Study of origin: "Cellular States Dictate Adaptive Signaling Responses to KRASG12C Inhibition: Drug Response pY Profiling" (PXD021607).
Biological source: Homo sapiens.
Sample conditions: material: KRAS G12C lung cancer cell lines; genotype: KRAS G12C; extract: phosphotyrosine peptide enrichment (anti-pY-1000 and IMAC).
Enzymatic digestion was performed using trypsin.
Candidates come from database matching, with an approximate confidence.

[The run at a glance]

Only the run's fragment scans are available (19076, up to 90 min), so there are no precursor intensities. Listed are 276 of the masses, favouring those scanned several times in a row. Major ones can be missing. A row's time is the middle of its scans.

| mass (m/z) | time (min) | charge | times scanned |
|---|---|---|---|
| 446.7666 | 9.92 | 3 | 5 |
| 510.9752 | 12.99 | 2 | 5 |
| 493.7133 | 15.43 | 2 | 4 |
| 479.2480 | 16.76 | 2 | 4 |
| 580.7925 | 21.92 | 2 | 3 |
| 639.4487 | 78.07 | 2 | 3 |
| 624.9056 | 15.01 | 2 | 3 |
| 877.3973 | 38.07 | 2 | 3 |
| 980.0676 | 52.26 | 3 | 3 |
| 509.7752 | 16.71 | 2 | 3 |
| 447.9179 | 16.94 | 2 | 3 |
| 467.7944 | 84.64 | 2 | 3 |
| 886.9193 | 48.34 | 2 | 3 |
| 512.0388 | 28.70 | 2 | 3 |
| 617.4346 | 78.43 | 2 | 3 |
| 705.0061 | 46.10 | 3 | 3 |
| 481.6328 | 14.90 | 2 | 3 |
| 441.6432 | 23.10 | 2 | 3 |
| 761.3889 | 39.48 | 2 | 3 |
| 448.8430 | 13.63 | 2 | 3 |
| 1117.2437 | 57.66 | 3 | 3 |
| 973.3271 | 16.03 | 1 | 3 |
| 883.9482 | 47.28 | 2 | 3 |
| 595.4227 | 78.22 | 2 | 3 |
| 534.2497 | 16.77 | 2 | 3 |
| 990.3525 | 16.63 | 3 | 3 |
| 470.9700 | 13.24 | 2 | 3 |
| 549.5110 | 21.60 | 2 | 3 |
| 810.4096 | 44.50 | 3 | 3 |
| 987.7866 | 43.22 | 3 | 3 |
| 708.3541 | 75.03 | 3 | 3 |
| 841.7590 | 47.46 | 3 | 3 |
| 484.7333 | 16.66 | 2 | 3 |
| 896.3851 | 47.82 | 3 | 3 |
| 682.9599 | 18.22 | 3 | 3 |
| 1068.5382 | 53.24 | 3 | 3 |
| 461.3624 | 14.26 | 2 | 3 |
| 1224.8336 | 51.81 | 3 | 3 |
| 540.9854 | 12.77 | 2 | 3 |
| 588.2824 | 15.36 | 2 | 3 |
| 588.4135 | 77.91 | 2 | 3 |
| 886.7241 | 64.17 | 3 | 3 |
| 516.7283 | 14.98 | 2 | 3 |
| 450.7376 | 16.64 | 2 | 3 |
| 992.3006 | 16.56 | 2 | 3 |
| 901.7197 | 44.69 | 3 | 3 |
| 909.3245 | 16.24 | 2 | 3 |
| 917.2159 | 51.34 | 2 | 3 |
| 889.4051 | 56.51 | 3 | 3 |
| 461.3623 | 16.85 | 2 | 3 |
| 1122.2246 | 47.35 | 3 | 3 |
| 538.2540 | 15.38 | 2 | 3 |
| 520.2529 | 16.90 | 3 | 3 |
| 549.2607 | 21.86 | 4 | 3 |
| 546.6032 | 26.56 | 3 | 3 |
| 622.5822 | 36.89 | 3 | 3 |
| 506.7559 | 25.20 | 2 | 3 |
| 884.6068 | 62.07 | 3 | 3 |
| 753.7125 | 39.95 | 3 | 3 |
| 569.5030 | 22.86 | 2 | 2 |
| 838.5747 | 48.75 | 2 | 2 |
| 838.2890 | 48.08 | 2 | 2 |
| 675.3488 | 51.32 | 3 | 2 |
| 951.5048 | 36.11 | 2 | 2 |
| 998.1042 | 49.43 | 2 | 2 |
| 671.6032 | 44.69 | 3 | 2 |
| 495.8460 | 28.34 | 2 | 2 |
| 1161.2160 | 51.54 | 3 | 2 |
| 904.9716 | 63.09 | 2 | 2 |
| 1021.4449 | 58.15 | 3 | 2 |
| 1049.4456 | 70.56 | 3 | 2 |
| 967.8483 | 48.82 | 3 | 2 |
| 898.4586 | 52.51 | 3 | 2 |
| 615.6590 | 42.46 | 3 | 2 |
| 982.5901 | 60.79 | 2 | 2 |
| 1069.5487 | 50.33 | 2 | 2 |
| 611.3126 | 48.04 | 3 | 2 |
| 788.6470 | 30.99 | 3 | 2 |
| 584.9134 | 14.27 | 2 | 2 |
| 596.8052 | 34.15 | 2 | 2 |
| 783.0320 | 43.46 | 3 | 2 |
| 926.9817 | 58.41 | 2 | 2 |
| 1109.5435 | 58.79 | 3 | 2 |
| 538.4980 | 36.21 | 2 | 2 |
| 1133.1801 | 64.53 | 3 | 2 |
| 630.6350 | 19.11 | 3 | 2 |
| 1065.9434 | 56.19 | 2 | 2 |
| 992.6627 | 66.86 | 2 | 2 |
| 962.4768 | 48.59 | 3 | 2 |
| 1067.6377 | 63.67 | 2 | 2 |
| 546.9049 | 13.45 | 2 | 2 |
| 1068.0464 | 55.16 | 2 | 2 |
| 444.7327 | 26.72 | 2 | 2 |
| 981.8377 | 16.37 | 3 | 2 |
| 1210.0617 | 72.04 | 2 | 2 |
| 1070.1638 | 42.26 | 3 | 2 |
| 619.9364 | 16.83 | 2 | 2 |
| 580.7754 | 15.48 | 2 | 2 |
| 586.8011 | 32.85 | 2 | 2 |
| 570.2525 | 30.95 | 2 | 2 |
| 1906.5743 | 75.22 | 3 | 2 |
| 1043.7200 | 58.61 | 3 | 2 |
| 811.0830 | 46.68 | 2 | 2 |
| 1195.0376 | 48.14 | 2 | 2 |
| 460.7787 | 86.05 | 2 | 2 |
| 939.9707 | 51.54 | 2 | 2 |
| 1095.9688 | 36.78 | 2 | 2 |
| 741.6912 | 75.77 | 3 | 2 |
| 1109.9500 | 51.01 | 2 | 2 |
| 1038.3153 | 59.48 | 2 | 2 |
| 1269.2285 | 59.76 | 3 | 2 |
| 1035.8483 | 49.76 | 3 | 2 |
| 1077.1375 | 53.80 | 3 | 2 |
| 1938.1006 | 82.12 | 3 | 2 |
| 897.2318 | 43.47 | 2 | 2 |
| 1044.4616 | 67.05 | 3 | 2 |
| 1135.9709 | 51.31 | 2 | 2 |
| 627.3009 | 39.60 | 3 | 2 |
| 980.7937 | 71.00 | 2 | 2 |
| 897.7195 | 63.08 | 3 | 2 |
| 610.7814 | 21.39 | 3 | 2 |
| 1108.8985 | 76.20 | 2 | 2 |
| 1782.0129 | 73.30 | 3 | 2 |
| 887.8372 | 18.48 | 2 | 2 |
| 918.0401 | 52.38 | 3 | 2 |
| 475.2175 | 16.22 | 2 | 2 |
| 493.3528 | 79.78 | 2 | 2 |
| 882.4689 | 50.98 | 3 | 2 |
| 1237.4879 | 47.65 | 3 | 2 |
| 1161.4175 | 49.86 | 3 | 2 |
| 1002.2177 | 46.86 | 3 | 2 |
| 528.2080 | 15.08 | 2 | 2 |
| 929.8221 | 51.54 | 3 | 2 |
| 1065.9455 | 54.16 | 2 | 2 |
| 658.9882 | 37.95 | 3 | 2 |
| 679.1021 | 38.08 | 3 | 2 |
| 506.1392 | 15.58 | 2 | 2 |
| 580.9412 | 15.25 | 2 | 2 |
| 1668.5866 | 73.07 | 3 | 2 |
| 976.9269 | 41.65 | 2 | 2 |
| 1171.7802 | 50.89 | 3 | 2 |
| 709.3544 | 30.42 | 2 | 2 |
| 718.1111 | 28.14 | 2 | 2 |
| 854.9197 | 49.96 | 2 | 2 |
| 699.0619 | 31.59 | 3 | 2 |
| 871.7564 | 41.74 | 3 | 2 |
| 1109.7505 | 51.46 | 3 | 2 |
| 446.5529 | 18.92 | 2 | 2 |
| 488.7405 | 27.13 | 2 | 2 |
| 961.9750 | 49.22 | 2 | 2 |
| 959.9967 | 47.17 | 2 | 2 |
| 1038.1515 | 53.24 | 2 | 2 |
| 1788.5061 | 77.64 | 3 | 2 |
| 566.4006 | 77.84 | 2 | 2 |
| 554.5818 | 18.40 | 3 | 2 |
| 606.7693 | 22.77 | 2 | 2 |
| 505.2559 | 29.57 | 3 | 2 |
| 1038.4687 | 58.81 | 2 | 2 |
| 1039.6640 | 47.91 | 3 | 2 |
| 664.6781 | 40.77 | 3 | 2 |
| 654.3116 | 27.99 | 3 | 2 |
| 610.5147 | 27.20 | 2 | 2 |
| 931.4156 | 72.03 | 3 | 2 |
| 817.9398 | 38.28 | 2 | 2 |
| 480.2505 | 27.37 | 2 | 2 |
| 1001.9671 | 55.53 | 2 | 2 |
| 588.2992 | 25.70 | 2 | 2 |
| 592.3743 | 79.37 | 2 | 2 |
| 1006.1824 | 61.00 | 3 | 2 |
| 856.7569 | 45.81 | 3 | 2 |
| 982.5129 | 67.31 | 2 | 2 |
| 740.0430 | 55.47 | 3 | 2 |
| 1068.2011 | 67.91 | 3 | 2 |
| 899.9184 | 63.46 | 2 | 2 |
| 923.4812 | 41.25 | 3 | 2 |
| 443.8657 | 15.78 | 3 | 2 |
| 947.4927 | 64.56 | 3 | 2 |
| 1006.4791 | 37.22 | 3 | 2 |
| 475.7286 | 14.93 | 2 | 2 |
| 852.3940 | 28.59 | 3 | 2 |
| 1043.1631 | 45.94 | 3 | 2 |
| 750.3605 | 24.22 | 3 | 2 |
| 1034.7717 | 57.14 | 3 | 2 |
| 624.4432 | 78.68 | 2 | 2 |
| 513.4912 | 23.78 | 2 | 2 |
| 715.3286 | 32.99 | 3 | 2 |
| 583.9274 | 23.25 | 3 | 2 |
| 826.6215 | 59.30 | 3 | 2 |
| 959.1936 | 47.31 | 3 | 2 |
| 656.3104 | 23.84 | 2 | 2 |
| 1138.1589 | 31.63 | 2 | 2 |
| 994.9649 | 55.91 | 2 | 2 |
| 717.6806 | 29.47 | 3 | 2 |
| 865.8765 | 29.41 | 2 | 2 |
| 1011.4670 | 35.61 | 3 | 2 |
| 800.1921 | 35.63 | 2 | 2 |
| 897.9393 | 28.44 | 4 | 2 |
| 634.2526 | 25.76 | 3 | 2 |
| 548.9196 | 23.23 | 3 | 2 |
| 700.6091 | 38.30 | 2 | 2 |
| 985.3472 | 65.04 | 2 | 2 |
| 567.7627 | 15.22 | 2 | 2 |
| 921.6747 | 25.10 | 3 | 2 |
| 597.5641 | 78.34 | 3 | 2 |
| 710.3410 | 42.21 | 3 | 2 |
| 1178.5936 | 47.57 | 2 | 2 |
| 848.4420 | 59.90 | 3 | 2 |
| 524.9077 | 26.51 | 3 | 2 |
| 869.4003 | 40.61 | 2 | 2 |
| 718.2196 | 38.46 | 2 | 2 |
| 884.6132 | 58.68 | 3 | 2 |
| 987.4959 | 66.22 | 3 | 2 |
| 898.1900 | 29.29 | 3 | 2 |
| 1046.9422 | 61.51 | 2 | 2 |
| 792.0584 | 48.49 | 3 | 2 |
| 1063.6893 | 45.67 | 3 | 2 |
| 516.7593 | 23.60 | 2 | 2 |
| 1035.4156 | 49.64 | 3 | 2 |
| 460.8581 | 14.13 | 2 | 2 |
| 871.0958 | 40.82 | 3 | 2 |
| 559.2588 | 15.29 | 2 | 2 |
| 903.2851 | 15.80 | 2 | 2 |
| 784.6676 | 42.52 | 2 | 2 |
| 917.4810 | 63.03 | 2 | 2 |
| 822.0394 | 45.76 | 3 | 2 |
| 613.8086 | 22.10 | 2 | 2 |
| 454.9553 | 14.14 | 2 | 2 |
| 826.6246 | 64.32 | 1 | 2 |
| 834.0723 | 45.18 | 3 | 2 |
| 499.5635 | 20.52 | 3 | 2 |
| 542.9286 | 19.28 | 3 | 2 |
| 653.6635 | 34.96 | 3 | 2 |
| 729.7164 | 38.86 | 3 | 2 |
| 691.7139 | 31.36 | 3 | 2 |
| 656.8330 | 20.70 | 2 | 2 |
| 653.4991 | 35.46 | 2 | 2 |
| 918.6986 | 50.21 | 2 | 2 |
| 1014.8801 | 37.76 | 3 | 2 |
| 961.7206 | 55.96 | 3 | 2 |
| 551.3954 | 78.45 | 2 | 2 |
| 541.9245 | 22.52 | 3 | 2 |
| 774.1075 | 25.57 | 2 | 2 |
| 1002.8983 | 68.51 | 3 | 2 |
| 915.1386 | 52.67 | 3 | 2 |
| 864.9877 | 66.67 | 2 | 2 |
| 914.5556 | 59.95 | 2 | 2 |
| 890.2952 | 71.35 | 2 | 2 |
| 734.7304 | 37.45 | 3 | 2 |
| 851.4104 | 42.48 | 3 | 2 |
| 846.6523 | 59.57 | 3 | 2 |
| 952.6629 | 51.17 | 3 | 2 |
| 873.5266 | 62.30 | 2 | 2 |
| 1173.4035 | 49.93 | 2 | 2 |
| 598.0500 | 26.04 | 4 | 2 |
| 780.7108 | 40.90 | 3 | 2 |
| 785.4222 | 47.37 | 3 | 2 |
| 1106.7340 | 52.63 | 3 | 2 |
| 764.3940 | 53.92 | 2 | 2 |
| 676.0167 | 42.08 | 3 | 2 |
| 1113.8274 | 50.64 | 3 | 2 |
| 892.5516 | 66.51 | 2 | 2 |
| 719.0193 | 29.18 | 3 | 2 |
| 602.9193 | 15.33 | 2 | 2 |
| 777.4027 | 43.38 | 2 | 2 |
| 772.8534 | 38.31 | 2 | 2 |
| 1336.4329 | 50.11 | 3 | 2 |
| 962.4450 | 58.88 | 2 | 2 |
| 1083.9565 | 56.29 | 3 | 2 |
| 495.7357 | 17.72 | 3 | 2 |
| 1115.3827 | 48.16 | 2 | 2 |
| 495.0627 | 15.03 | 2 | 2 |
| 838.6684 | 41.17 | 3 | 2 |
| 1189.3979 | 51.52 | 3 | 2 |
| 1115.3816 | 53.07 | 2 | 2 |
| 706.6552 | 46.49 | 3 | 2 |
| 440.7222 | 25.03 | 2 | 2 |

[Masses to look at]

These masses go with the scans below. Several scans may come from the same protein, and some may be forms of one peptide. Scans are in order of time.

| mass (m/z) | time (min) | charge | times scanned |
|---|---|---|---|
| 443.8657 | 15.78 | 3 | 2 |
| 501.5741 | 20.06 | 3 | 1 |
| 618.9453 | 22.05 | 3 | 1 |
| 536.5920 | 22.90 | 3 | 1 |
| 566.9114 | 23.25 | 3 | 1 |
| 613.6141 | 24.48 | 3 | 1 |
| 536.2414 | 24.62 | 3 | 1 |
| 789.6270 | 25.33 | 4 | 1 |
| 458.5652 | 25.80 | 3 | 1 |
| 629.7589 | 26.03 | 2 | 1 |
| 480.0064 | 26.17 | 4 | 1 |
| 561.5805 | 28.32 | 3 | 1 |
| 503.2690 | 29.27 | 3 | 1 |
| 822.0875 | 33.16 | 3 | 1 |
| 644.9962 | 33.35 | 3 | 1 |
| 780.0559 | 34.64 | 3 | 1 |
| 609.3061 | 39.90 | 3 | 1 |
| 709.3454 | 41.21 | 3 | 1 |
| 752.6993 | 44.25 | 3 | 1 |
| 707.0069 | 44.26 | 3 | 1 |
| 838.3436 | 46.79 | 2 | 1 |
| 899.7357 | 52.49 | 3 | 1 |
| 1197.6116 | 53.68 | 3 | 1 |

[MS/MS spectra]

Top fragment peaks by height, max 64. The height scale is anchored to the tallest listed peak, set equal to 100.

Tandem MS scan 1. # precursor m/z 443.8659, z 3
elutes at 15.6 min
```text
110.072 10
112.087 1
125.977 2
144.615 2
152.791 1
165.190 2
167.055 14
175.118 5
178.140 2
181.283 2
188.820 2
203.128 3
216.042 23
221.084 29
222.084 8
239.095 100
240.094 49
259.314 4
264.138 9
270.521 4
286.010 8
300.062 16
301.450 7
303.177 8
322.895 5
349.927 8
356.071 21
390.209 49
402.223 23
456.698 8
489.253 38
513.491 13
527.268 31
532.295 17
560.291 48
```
Matched peaks:
175.118 → y1 +R
303.177 → y2 +Q
390.209 → y3 +S
527.268 → y4 +H
264.138 → y4++
402.223 → b2 +(tmt)-GD
489.253 → b3 +S
560.291 → b4 +A
532.295 → a4
110.072 → imm H
112.087 → imm R-NH3
216.042 → imm Y(ph)
Ranked matches:
  (tmt)-GDSAY(ph)HSQR (confidence 99%)
Protein: Receptor tyrosine-protein kinase erbB-3 (ERBB3, P21860)

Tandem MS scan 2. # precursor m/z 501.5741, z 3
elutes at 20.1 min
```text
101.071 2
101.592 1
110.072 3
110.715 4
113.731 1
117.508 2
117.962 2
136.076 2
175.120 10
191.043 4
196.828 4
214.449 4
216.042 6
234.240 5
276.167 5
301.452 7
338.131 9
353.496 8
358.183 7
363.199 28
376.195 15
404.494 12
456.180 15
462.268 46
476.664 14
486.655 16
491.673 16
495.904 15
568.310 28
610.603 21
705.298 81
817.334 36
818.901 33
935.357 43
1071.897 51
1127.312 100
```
Matched peaks:
175.120 → y1 +R
276.167 → y2 +T
363.199 → y3 +S
462.268 → y4 +V
705.298 → y5 +Y(ph)
568.310 → b4
101.071 → imm Q
110.072 → imm H
136.076 → imm Y
216.042 → imm Y(ph)
Ranked matches:
  (tmt)-HGSGTQY(ph)VSTR isolated at M+1 (confidence 85%)
  anything else (confidence 15%)
Protein: Protein ARK2N (ARK2N, Q96B23)

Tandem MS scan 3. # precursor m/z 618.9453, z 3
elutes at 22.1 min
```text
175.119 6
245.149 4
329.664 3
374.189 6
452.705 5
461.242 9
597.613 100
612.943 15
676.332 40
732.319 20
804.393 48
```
Matched peaks:
175.119 → y1 +R
245.149 → y4++ +GTR
732.319 → y5 +Y(ph)
452.705 → y7++ +TA
461.242 → b2 +(tmt)-C(cam)A
676.332 → b4 +SQ
804.393 → b6 +AG
597.613 → precursor-CH4SO+++
612.943 → precursor-H2O+++
Ranked matches:
  (tmt)-C(cam)ASQAGM(ox)TAY(ph)GTRR (confidence 70%)
  anything else (confidence 30%)
Protein: Calponin-3 (CNN3, Q15417), if the peptide is right

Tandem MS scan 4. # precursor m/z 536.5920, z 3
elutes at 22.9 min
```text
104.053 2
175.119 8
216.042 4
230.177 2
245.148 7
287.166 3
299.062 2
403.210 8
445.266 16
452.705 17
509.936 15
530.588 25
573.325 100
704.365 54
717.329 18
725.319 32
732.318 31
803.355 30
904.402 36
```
Matched peaks:
175.119 → y1 +R
245.148 → y4++ +GTR
732.318 → y5 +Y(ph)
803.355 → y6 +A
904.402 → y7 +T
452.705 → y7++
445.266 → b2 +(tmt)-SQ
573.325 → b4 +AG
704.365 → b5 +M
717.329 → b11++
530.588 → precursor-H2O+++
104.053 → imm M
216.042 → imm Y(ph)
Ranked matches:
  (tmt)-SQAGMTAY(ph)GTRR (confidence 98%)
Protein: Calponin-3 (CNN3, Q15417)

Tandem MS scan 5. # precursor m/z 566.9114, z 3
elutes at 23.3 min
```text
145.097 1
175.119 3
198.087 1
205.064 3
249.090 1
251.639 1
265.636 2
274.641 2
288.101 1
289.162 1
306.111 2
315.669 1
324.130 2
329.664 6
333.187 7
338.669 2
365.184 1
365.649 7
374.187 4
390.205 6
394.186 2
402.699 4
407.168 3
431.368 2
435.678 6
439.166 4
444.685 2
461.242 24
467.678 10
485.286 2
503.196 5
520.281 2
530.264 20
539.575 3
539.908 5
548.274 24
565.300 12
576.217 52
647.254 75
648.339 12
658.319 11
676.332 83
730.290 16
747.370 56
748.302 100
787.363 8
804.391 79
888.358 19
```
Matched peaks:
175.119 → y1 +R
333.187 → y3 +GT
576.217 → y4 +Y(ph)
647.254 → y5 +A
324.130 → y5++
748.302 → y6 +T
390.205 → b1 +(tmt)-C(cam)
461.242 → b2 +A
548.274 → b3 +S
676.332 → b4 +Q
747.370 → b5 +A
804.391 → b6 +G
730.290 → y6-H2O
365.649 → y6-H2O++
439.166 → y7-H2O++
888.358 → y8-CH4SO
467.678 → y8-H2O++
503.196 → y9-H2O++
530.264 → b3-H2O
658.319 → b4-H2O
787.363 → b6-NH3
520.281 → a3
648.339 → a4
205.064 → int. GM(ox)
249.090 → int. M(ox)T
288.101 → int. GM(ox)T-H2O
306.111 → int. GM(ox)T
Ranked matches:
  (tmt)-C(cam)ASQAGM(ox)TAY(ph)GTR (confidence 99%)
Protein: Calponin-3 (CNN3, Q15417)

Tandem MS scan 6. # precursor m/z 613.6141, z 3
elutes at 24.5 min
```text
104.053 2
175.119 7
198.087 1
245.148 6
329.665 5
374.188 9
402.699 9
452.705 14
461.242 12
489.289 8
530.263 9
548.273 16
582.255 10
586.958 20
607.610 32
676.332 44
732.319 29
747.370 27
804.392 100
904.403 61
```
Against scan 4, the neutral mass is about 231.07 Da heavier. The peaks in common include that scan's y1, y4++, y5, y7 and y7++. Shifted by that mass: that scan's b2 to 676.332 (b4 here), b4 to 804.392 (b6 here).
Matched peaks:
175.119 → y1 +R
489.289 → y4 +GTR
245.148 → y4++
732.319 → y5 +Y(ph)
904.403 → y7 +TA
452.705 → y7++
582.255 → y10++ +AGM
461.242 → b2 +(tmt)-C(cam)A
548.273 → b3 +S
676.332 → b4 +Q
747.370 → b5 +A
804.392 → b6 +G
530.263 → b3-H2O
607.610 → precursor-H2O+++
104.053 → imm M
Ranked matches:
  (tmt)-C(cam)ASQAGMTAY(ph)GTRR (confidence 95%)
Protein: Calponin-3 (CNN3, Q15417)

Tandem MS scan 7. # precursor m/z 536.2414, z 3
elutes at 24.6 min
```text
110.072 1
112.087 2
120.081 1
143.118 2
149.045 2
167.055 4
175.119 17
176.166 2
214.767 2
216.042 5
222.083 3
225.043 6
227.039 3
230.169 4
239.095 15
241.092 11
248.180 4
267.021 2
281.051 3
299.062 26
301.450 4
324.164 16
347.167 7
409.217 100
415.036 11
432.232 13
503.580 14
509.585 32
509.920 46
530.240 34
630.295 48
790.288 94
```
Matched peaks:
175.119 → y1 +R
347.167 → y3 +GD
324.164 → y6++ +GSR
409.217 → y8++ +GI
432.232 → b2 +(tmt)-SD
790.288 → b4 +Y(ph)D
630.295 → y6-NH3
503.580 → precursor-H3PO4+++
530.240 → precursor-H2O+++
112.087 → imm R-NH3
216.042 → imm Y(ph)
230.169 → tag ion
Ranked matches:
  (tmt)-SDY(ph)DGIGSRGDR (confidence 90%)
Protein: ATP-dependent RNA helicase DDX3X (DDX3X, O00571)

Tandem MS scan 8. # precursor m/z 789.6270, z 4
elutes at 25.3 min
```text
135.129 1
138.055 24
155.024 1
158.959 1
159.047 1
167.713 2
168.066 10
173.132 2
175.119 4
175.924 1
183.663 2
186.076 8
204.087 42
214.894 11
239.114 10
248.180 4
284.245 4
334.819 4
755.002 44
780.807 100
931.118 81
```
Matched peaks: none
Ranked matches: no reliable match

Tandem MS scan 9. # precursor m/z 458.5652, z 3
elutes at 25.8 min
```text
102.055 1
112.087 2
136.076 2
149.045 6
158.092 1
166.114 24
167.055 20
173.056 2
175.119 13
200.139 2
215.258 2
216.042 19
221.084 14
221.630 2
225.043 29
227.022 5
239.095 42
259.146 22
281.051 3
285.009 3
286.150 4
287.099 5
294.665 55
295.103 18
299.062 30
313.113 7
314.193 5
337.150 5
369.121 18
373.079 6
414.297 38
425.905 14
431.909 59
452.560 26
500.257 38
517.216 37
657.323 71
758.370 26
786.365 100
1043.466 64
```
Matched peaks:
175.119 → y1 +R
166.114 → y2++ +R
259.146 → y4++ +GE
294.665 → y5++ +A
414.297 → b2 +(tmt)-AL
657.323 → b3 +Y(ph)
786.365 → b4 +E
1043.466 → b7 +AGE
158.092 → y1-NH3
314.193 → y2-NH3
221.630 → y3-H2O++
500.257 → y4-NH3
286.150 → y5-NH3++
758.370 → a4
425.905 → precursor-H3PO4+++
452.560 → precursor-H2O+++
373.079 → int. Y(ph)E
102.055 → imm E
112.087 → imm R-NH3
136.076 → imm Y
216.042 → imm Y(ph)
Ranked matches:
  (tmt)-ALY(ph)EAGERR (confidence 98%)
Protein: Annexin A1 (ANXA1, P04083)

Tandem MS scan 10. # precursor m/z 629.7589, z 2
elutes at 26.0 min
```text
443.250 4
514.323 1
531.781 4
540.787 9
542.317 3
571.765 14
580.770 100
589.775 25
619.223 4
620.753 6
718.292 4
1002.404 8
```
Matched peaks:
619.223 → y4
718.292 → y5 +V
443.250 → b3-H3PO4
542.317 → b4-H3PO4
580.770 → precursor-H3PO4++
620.753 → precursor-H2O++
Ranked matches:
  (tmt)-S(ph)GSVSNY(ph)R (confidence 50%)
  (tmt)-SGS(ph)VSNY(ph)R (confidence 35%)
  anything else (confidence 15%)
The fragments leave the site open.
Protein: 5'-AMP-activated protein kinase catalytic subunit alpha-1 (PRKAA1, Q13131)

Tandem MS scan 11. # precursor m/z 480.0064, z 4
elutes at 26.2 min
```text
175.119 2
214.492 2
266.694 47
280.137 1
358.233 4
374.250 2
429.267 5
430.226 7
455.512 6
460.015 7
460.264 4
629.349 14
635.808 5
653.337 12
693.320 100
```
Matched peaks:
175.119 → y1 +R
266.694 → y2++ +K(tmt)
430.226 → y7+++
358.233 → b1 +(tmt)-Q
429.267 → b2 +A
629.349 → b4 +AE
635.808 → b8++
693.320 → b9++ +D
455.512 → precursor-H3PO4++++
Ranked matches:
  (tmt)-QAAEY(ph)REIDK(tmt)R (confidence 99%)
Protein: Phosphatidylinositol 3-kinase regulatory subunit alpha (PIK3R1, P27986)

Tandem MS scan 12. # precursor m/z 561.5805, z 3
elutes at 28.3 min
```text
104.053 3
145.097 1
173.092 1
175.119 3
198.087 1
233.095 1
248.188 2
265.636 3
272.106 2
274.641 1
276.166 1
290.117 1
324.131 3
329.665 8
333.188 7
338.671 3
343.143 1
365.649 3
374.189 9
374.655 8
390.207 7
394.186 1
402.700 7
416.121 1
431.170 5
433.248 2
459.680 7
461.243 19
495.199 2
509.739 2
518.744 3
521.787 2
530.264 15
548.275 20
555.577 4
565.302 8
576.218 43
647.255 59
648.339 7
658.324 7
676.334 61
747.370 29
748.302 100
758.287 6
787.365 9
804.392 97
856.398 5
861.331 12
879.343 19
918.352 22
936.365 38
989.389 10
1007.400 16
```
Against scan 5, this peptide measures about 15.99 Da lighter. Shared peaks include scan 5's b5, b6, y1, y3, y4, y5, y5++ and y6.
Matched peaks:
175.119 → y1 +R
276.166 → y2 +T
333.188 → y3 +G
576.218 → y4 +Y(ph)
647.255 → y5 +A
324.131 → y5++
748.302 → y6 +T
374.655 → y6++
879.343 → y7 +M
936.365 → y8 +G
1007.400 → y9 +A
548.275 → b3 +(tmt)-C(cam)AS
676.334 → b4 +Q
747.370 → b5 +A
804.392 → b6 +G
365.649 → y6-H2O++
861.331 → y7-H2O
431.170 → y7-H2O++
918.352 → y8-H2O
459.680 → y8-H2O++
989.389 → y9-H2O
495.199 → y9-H2O++
530.264 → b3-H2O
658.324 → b4-H2O
787.365 → b6-NH3
433.248 → a2
555.577 → precursor-H2O+++
145.097 → int. TA-CO
173.092 → int. TA
233.095 → int. MT
272.106 → int. GMT-H2O
290.117 → int. GMT
416.121 → int. TAY(ph)
104.053 → imm M
Ranked matches:
  (tmt)-C(cam)ASQAGMTAY(ph)GTR (confidence 99%)
Protein: Calponin-3 (CNN3, Q15417)

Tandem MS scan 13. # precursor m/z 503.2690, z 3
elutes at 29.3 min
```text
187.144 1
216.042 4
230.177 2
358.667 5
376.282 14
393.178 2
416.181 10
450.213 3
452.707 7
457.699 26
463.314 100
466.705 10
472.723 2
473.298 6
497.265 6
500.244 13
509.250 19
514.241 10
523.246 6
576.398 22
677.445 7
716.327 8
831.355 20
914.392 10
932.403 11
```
Matched peaks:
376.282 → y1 +K(tmt)
463.314 → y2 +S
576.398 → y3 +I
677.445 → y4 +T
716.327 → b8
358.667 → b8++
831.355 → b9 +D
416.181 → b9++
932.403 → b10 +T
466.705 → b10++
523.246 → b11++ +I
914.392 → b10-H2O
457.699 → b10-H2O++
514.241 → b11-H2O++
497.265 → precursor-H2O+++
Ranked matches:
  (ac)-MTRGGGGGDTISK(tmt) (confidence 50%)
  anything else (confidence 50%)
Protein: Isoform 5 of T-complex protein 11 homolog (TCP11, Q8WWU5-5), if the peptide is right

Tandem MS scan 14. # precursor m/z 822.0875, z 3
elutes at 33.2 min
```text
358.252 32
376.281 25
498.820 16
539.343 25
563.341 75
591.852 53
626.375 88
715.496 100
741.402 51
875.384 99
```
Matched peaks:
376.281 → y1 +K(tmt)
539.343 → y2 +Y
626.375 → y3 +S
741.402 → y4 +D
875.384 → y13++
715.496 → b2 +(tmt)-K(tmt)Q
358.252 → b2++
498.820 → b5++ +PPS
563.341 → b6++ +E
591.852 → b7++ +G
Ranked matches:
  (tmt)-K(tmt)QPPSEGPSNY(ph)DSYK(tmt) (confidence 95%)
Protein: Partitioning defective 3 homolog (PARD3, Q8TEW0)

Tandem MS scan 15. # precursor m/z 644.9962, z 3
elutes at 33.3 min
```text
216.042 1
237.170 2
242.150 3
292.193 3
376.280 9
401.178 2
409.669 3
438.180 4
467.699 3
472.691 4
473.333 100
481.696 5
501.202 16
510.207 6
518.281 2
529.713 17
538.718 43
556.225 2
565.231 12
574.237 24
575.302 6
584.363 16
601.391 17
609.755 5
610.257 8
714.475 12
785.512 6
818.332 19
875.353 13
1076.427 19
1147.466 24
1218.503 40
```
Matched peaks:
376.280 → y1 +K(tmt)
473.333 → y2 +P
237.170 → y2++
601.391 → y3 +Q
714.475 → y4 +L
785.512 → y5 +A
518.281 → b4
575.302 → b5 +G
818.332 → b6 +Y(ph)
875.353 → b7 +G
1076.427 → b10 +SGG
1147.466 → b11 +A
1218.503 → b12 +A
584.363 → y3-NH3
242.150 → int. LQ
216.042 → imm Y(ph)
Ranked matches:
  (tmt)-GSSGGY(ph)GSGGAALQPK(tmt) isolated at M+1 (confidence 99%)
Protein: WAS/WASL-interacting protein family member 2 (WIPF2, Q8TF74)

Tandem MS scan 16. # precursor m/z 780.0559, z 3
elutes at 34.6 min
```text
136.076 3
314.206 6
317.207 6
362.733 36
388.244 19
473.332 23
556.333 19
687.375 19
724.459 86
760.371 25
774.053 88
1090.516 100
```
Matched peaks:
473.332 → y2 +PK(tmt)
317.207 → b1 +(tmt)-S
388.244 → b2 +A
556.333 → b4 +PA
687.375 → b5 +M
774.053 → precursor-NH3+++
136.076 → imm Y
Ranked matches:
  (tmt)-SAPAMQSSGSFNY(ph)ARPK(tmt) isolated at M+1 (confidence 55%)
  (tmt)-SAPAMQS(ph)SGSFNYARPK(tmt) isolated at M+1 (confidence 10%)
  (tmt)-SAPAMQSS(ph)GSFNYARPK(tmt) isolated at M+1 (confidence 10%)
  (tmt)-SAPAMQSSGS(ph)FNYARPK(tmt) isolated at M+1 (confidence 10%)
The fragments leave the site open.
Protein: Palladin (PALLD, Q8WX93)

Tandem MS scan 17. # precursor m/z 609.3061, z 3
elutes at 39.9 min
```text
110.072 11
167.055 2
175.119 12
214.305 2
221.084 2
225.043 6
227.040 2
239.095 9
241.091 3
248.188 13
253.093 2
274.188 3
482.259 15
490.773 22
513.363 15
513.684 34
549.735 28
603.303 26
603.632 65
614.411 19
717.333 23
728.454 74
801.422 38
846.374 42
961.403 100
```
Matched peaks:
175.119 → y1 +R
274.188 → y2 +V
717.333 → y5 +Y(ph)SL
846.374 → y6 +E
961.403 → y7 +D
549.735 → y8++ +H
513.363 → b3 +(tmt)-IGI
614.411 → b4 +T
728.454 → b5 +N
490.773 → b7++ +HD
482.259 → b7-NH3++
603.303 → precursor-H2O+++
603.632 → precursor-NH3+++
253.093 → int. HD
110.072 → imm H
Ranked matches:
  (tmt)-IGITNHDEY(ph)SLVR (confidence 99%)
Protein: Talin-1 (TLN1, Q9Y490)

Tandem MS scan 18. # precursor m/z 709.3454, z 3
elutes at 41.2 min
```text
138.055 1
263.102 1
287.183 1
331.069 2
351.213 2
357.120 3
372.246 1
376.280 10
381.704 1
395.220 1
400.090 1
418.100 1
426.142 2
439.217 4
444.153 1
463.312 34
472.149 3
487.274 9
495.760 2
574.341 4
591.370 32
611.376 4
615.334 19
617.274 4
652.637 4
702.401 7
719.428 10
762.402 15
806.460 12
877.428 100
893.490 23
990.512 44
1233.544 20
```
Matched peaks:
376.280 → y1 +K(tmt)
463.312 → y2 +S
591.370 → y3 +Q
719.428 → y4 +Q
806.460 → y5 +S
893.490 → y6 +S
372.246 → b2 +(tmt)-AA
487.274 → b3 +D
615.334 → b4 +Q
762.402 → b5 +F
877.428 → b6 +D
990.512 → b7 +I
1233.544 → b8 +Y(ph)
574.341 → y3-NH3
287.183 → y3-H2O++
702.401 → y4-NH3
351.213 → y4-H2O++
395.220 → y5-NH3++
263.102 → int. FD
331.069 → int. Y(ph)S
357.120 → int. IY(ph)
400.090 → int. Y(ph)SS-H2O
418.100 → int. Y(ph)SS
426.142 → int. IY(ph)S-H2O
444.153 → int. IY(ph)S
472.149 → int. DIY(ph)
Ranked matches:
  (tmt)-AADQFDIY(ph)SSQQSK(tmt) (confidence 99%)
Protein: UPF0461 protein C5orf24 (C5orf24, Q7Z6I8)

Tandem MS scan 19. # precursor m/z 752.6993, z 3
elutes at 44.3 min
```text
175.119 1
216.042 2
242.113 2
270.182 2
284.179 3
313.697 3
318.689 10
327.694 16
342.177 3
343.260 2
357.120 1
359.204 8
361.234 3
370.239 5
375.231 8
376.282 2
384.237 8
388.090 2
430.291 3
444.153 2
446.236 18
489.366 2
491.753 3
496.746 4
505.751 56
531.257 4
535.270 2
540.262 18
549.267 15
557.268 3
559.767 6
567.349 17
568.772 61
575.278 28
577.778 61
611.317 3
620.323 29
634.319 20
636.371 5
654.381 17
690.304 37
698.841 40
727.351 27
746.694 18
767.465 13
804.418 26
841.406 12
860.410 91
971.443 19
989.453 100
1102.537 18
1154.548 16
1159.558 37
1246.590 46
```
Matched peaks:
175.119 → y1 +R
359.204 → y3 +PS
446.236 → y4 +S
575.278 → y5 +E
690.304 → y6 +D
860.410 → y8 +GL
989.453 → y9 +E
1102.537 → y10 +I
1159.558 → y11 +G
1246.590 → y12 +S
343.260 → b1 +(tmt)-I
430.291 → b2 +S
567.349 → b3 +H
284.179 → b3++
654.381 → b4 +S
327.694 → b4++
767.465 → b5 +L
384.237 → b5++
505.751 → b6++ +Y(ph)
549.267 → b7++ +S
1154.548 → b8 +G
577.778 → b8++
634.319 → b9++ +I
698.841 → b10++ +E
727.351 → b11++ +G
841.406 → b13++ +LD
342.177 → y3-NH3
557.268 → y5-H2O
971.443 → y9-H2O
636.371 → b4-H2O
318.689 → b4-H2O++
375.231 → b5-H2O++
496.746 → b6-H2O++
540.262 → b7-H2O++
568.772 → b8-H2O++
746.694 → precursor-H2O+++
357.120 → int. LY(ph)
388.090 → int. Y(ph)SG
444.153 → int. SLY(ph)
216.042 → imm Y(ph)
Ranked matches:
  (tmt)-ISHSLY(ph)SGIEGLDESPSR (confidence 99%)
Protein: Partitioning defective 3 homolog (PARD3, Q8TEW0)

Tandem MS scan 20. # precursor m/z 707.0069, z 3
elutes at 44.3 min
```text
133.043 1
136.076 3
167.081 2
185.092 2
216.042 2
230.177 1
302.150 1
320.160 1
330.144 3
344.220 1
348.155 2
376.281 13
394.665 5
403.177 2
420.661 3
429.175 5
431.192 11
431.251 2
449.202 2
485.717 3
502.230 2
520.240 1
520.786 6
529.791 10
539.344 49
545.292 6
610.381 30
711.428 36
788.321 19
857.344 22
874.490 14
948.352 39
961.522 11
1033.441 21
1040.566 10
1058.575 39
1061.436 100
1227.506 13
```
Matched peaks:
376.281 → y1 +K(tmt)
539.344 → y2 +Y
610.381 → y3 +A
711.428 → y4 +T
874.490 → y5 +Y
961.522 → y6 +S
1058.575 → y7 +P
529.791 → y7++
344.220 → b1 +(tmt)-N
431.251 → b2 +S
545.292 → b3 +N
788.321 → b4 +Y(ph)
948.352 → b5 +C(cam)
1061.436 → b6 +L
1040.566 → y7-H2O
520.786 → y7-H2O++
1227.506 → b8-H2O
1033.441 → a6
167.081 → int. PS-H2O
185.092 → int. PS
330.144 → int. PSY-H2O
348.155 → int. PSY
449.202 → int. PSYT
520.240 → int. PSYTA
133.043 → imm C(cam)
136.076 → imm Y
216.042 → imm Y(ph)
Ranked matches:
  (tmt)-NSNY(ph)C(cam)LPSYTAYK(tmt) (confidence 99%)
Protein: Ubiquitin carboxyl-terminal hydrolase 15 (USP15, Q9Y4E8)

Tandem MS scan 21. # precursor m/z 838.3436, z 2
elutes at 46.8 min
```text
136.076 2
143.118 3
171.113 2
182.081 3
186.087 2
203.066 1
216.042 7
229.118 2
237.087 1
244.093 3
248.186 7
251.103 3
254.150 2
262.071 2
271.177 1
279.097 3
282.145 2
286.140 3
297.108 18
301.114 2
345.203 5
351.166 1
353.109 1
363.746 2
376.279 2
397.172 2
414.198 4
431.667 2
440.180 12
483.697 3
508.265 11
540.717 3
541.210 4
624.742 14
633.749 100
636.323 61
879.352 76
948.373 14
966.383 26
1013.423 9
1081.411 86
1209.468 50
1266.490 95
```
Matched peaks:
182.081 → y1 +Y
297.108 → y2 +D
508.265 → b2 +(tmt)-DY
636.323 → b3 +Q
879.352 → b4 +Y(ph)
966.383 → b5 +S
1081.411 → b6 +D
1209.468 → b7 +Q
1266.490 → b8 +G
279.097 → y2-H2O
948.373 → b5-H2O
143.118 → int. GI-CO
171.113 → int. GI
186.087 → int. QG
203.066 → int. SD
229.118 → int. ID
244.093 → int. DQ
286.140 → int. GID
301.114 → int. DQG
414.198 → int. DQGI
136.076 → imm Y
216.042 → imm Y(ph)
Ranked matches:
  (tmt)-DYQY(ph)SDQGIDY (confidence 99%)
Protein: Calponin-3 (CNN3, Q15417)

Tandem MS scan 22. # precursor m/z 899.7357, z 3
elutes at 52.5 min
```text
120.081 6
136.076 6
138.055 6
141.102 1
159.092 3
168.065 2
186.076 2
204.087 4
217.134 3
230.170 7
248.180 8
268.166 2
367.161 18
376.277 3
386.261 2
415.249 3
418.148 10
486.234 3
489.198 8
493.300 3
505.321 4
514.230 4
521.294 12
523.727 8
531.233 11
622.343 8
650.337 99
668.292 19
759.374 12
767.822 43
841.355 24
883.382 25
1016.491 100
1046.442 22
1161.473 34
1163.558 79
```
Matched peaks:
418.148 → y2 +Y(ph)R
531.233 → y3 +I
668.292 → y4 +H
883.382 → y6 +SQ
1046.442 → y7 +Y
523.727 → y7++
1161.473 → y8 +D
767.822 → y11++ +PFE
841.355 → y12++ +F
521.294 → b3 +(tmt)-SGF
650.337 → b4 +E
1016.491 → b8
1163.558 → b9 +F
493.300 → a3
622.343 → a4
367.161 → int. PPGD
489.198 → int. PFED
514.230 → int. PPGDF
120.081 → imm F
136.076 → imm Y
230.170 → tag ion
Ranked matches:
  (tmt)-SGFEPPGDFPFEDYSQHIY(ph)R (confidence 99%)
Protein: Formin-binding protein 1-like (FNBP1L, Q5T0N5)

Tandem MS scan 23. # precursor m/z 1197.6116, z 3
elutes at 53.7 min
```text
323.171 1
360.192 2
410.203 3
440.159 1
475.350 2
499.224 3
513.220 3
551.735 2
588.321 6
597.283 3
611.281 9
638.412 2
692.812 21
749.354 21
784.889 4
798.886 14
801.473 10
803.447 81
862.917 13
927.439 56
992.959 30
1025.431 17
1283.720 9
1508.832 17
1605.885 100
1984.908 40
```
Matched peaks:
638.412 → y3 +YK(tmt)V
801.473 → y4 +Y
1283.720 → y9
1508.832 → y11 +PQ
1605.885 → y12 +P
803.447 → y12++
588.321 → b4
1025.431 → b7 +Y(ph)GH
513.220 → b7++
611.281 → b9++ +PV
692.812 → b10++ +Y
749.354 → b11++ +I
798.886 → b12++ +V
862.917 → b13++ +Q
927.439 → b14++ +E
1984.908 → b15 +M
992.959 → b15++
323.171 → int. PPQ
360.192 → int. PVY
410.203 → int. PPQS
Ranked matches:
  (tmt)-VSGDY(ph)GHPVYIVQEMPPQSPANIYYK(tmt)V isolated at M+1 (confidence 90%)
Protein: Ephrin-B1 (EFNB1, P98172) (or a close relative)

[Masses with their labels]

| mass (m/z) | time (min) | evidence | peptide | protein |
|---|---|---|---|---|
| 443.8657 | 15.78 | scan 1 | (tmt)-GDSAY(ph)HSQR | ERBB3 |
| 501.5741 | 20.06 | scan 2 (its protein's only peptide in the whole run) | (tmt)-HGSGTQY(ph)VSTR isolated at M+1 | ARK2N (rests on one peptide) |
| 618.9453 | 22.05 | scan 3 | (tmt)-C(cam)ASQAGM(ox)TAY(ph)GTRR (uncertain) | CNN3, if the peptide is right |
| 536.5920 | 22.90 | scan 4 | (tmt)-SQAGMTAY(ph)GTRR | CNN3 |
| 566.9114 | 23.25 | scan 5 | (tmt)-C(cam)ASQAGM(ox)TAY(ph)GTR | CNN3 |
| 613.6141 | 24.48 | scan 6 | (tmt)-C(cam)ASQAGMTAY(ph)GTRR | CNN3 |
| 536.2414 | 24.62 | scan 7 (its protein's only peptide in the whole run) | (tmt)-SDY(ph)DGIGSRGDR | DDX3X (rests on one peptide) |
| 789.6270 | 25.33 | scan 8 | unknown | - |
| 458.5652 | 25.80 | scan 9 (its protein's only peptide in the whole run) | (tmt)-ALY(ph)EAGERR | ANXA1 (rests on one peptide) |
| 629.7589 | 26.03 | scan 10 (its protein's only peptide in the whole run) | (tmt)-S(ph)GSVSNY(ph)R (site uncertain) | PRKAA1 (rests on one peptide) |
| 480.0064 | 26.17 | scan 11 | (tmt)-QAAEY(ph)REIDK(tmt)R | PIK3R1 |
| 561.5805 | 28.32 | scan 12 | (tmt)-C(cam)ASQAGMTAY(ph)GTR | CNN3 |
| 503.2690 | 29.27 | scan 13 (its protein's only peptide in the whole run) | (ac)-MTRGGGGGDTISK(tmt) (only a guess) | TCP11, if the peptide is right (rests on one peptide) |
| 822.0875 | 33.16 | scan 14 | (tmt)-K(tmt)QPPSEGPSNY(ph)DSYK(tmt) | PARD3 |
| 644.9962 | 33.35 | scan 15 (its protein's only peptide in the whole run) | (tmt)-GSSGGY(ph)GSGGAALQPK(tmt) isolated at M+1 | WIPF2 (rests on one peptide) |
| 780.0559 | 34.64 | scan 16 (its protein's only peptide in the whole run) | (tmt)-SAPAMQSSGSFNY(ph)ARPK(tmt) isolated at M+1 (site uncertain) | PALLD (rests on one peptide) |
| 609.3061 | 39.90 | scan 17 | (tmt)-IGITNHDEY(ph)SLVR | TLN1 |
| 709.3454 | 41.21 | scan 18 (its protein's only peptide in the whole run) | (tmt)-AADQFDIY(ph)SSQQSK(tmt) | C5orf24 (rests on one peptide) |
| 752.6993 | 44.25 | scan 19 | (tmt)-ISHSLY(ph)SGIEGLDESPSR | PARD3 |
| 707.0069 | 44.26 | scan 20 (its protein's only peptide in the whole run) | (tmt)-NSNY(ph)C(cam)LPSYTAYK(tmt) | USP15 (rests on one peptide) |
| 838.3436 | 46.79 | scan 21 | (tmt)-DYQY(ph)SDQGIDY | CNN3 |
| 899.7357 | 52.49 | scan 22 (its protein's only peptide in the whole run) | (tmt)-SGFEPPGDFPFEDYSQHIY(ph)R | FNBP1L (rests on one peptide) |
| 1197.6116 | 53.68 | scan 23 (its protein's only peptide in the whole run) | (tmt)-VSGDY(ph)GHPVYIVQEMPPQSPANIYYK(tmt)V isolated at M+1 | EFNB1 (or a close relative) (rests on one peptide) |

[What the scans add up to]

- Scans 4, 5, 6, 12 and 21: 4 peptides of Calponin-3 (CNN3, Q15417). These scans cover residues 173-186 and 319-329 of its 329 residues. Scan 3 may belong here too.
- Scans 14 and 19: 2 peptides of Partitioning defective 3 homolog (PARD3, Q8TEW0). These scans cover residues 714-731 and 1300-1314 of its 1356 residues.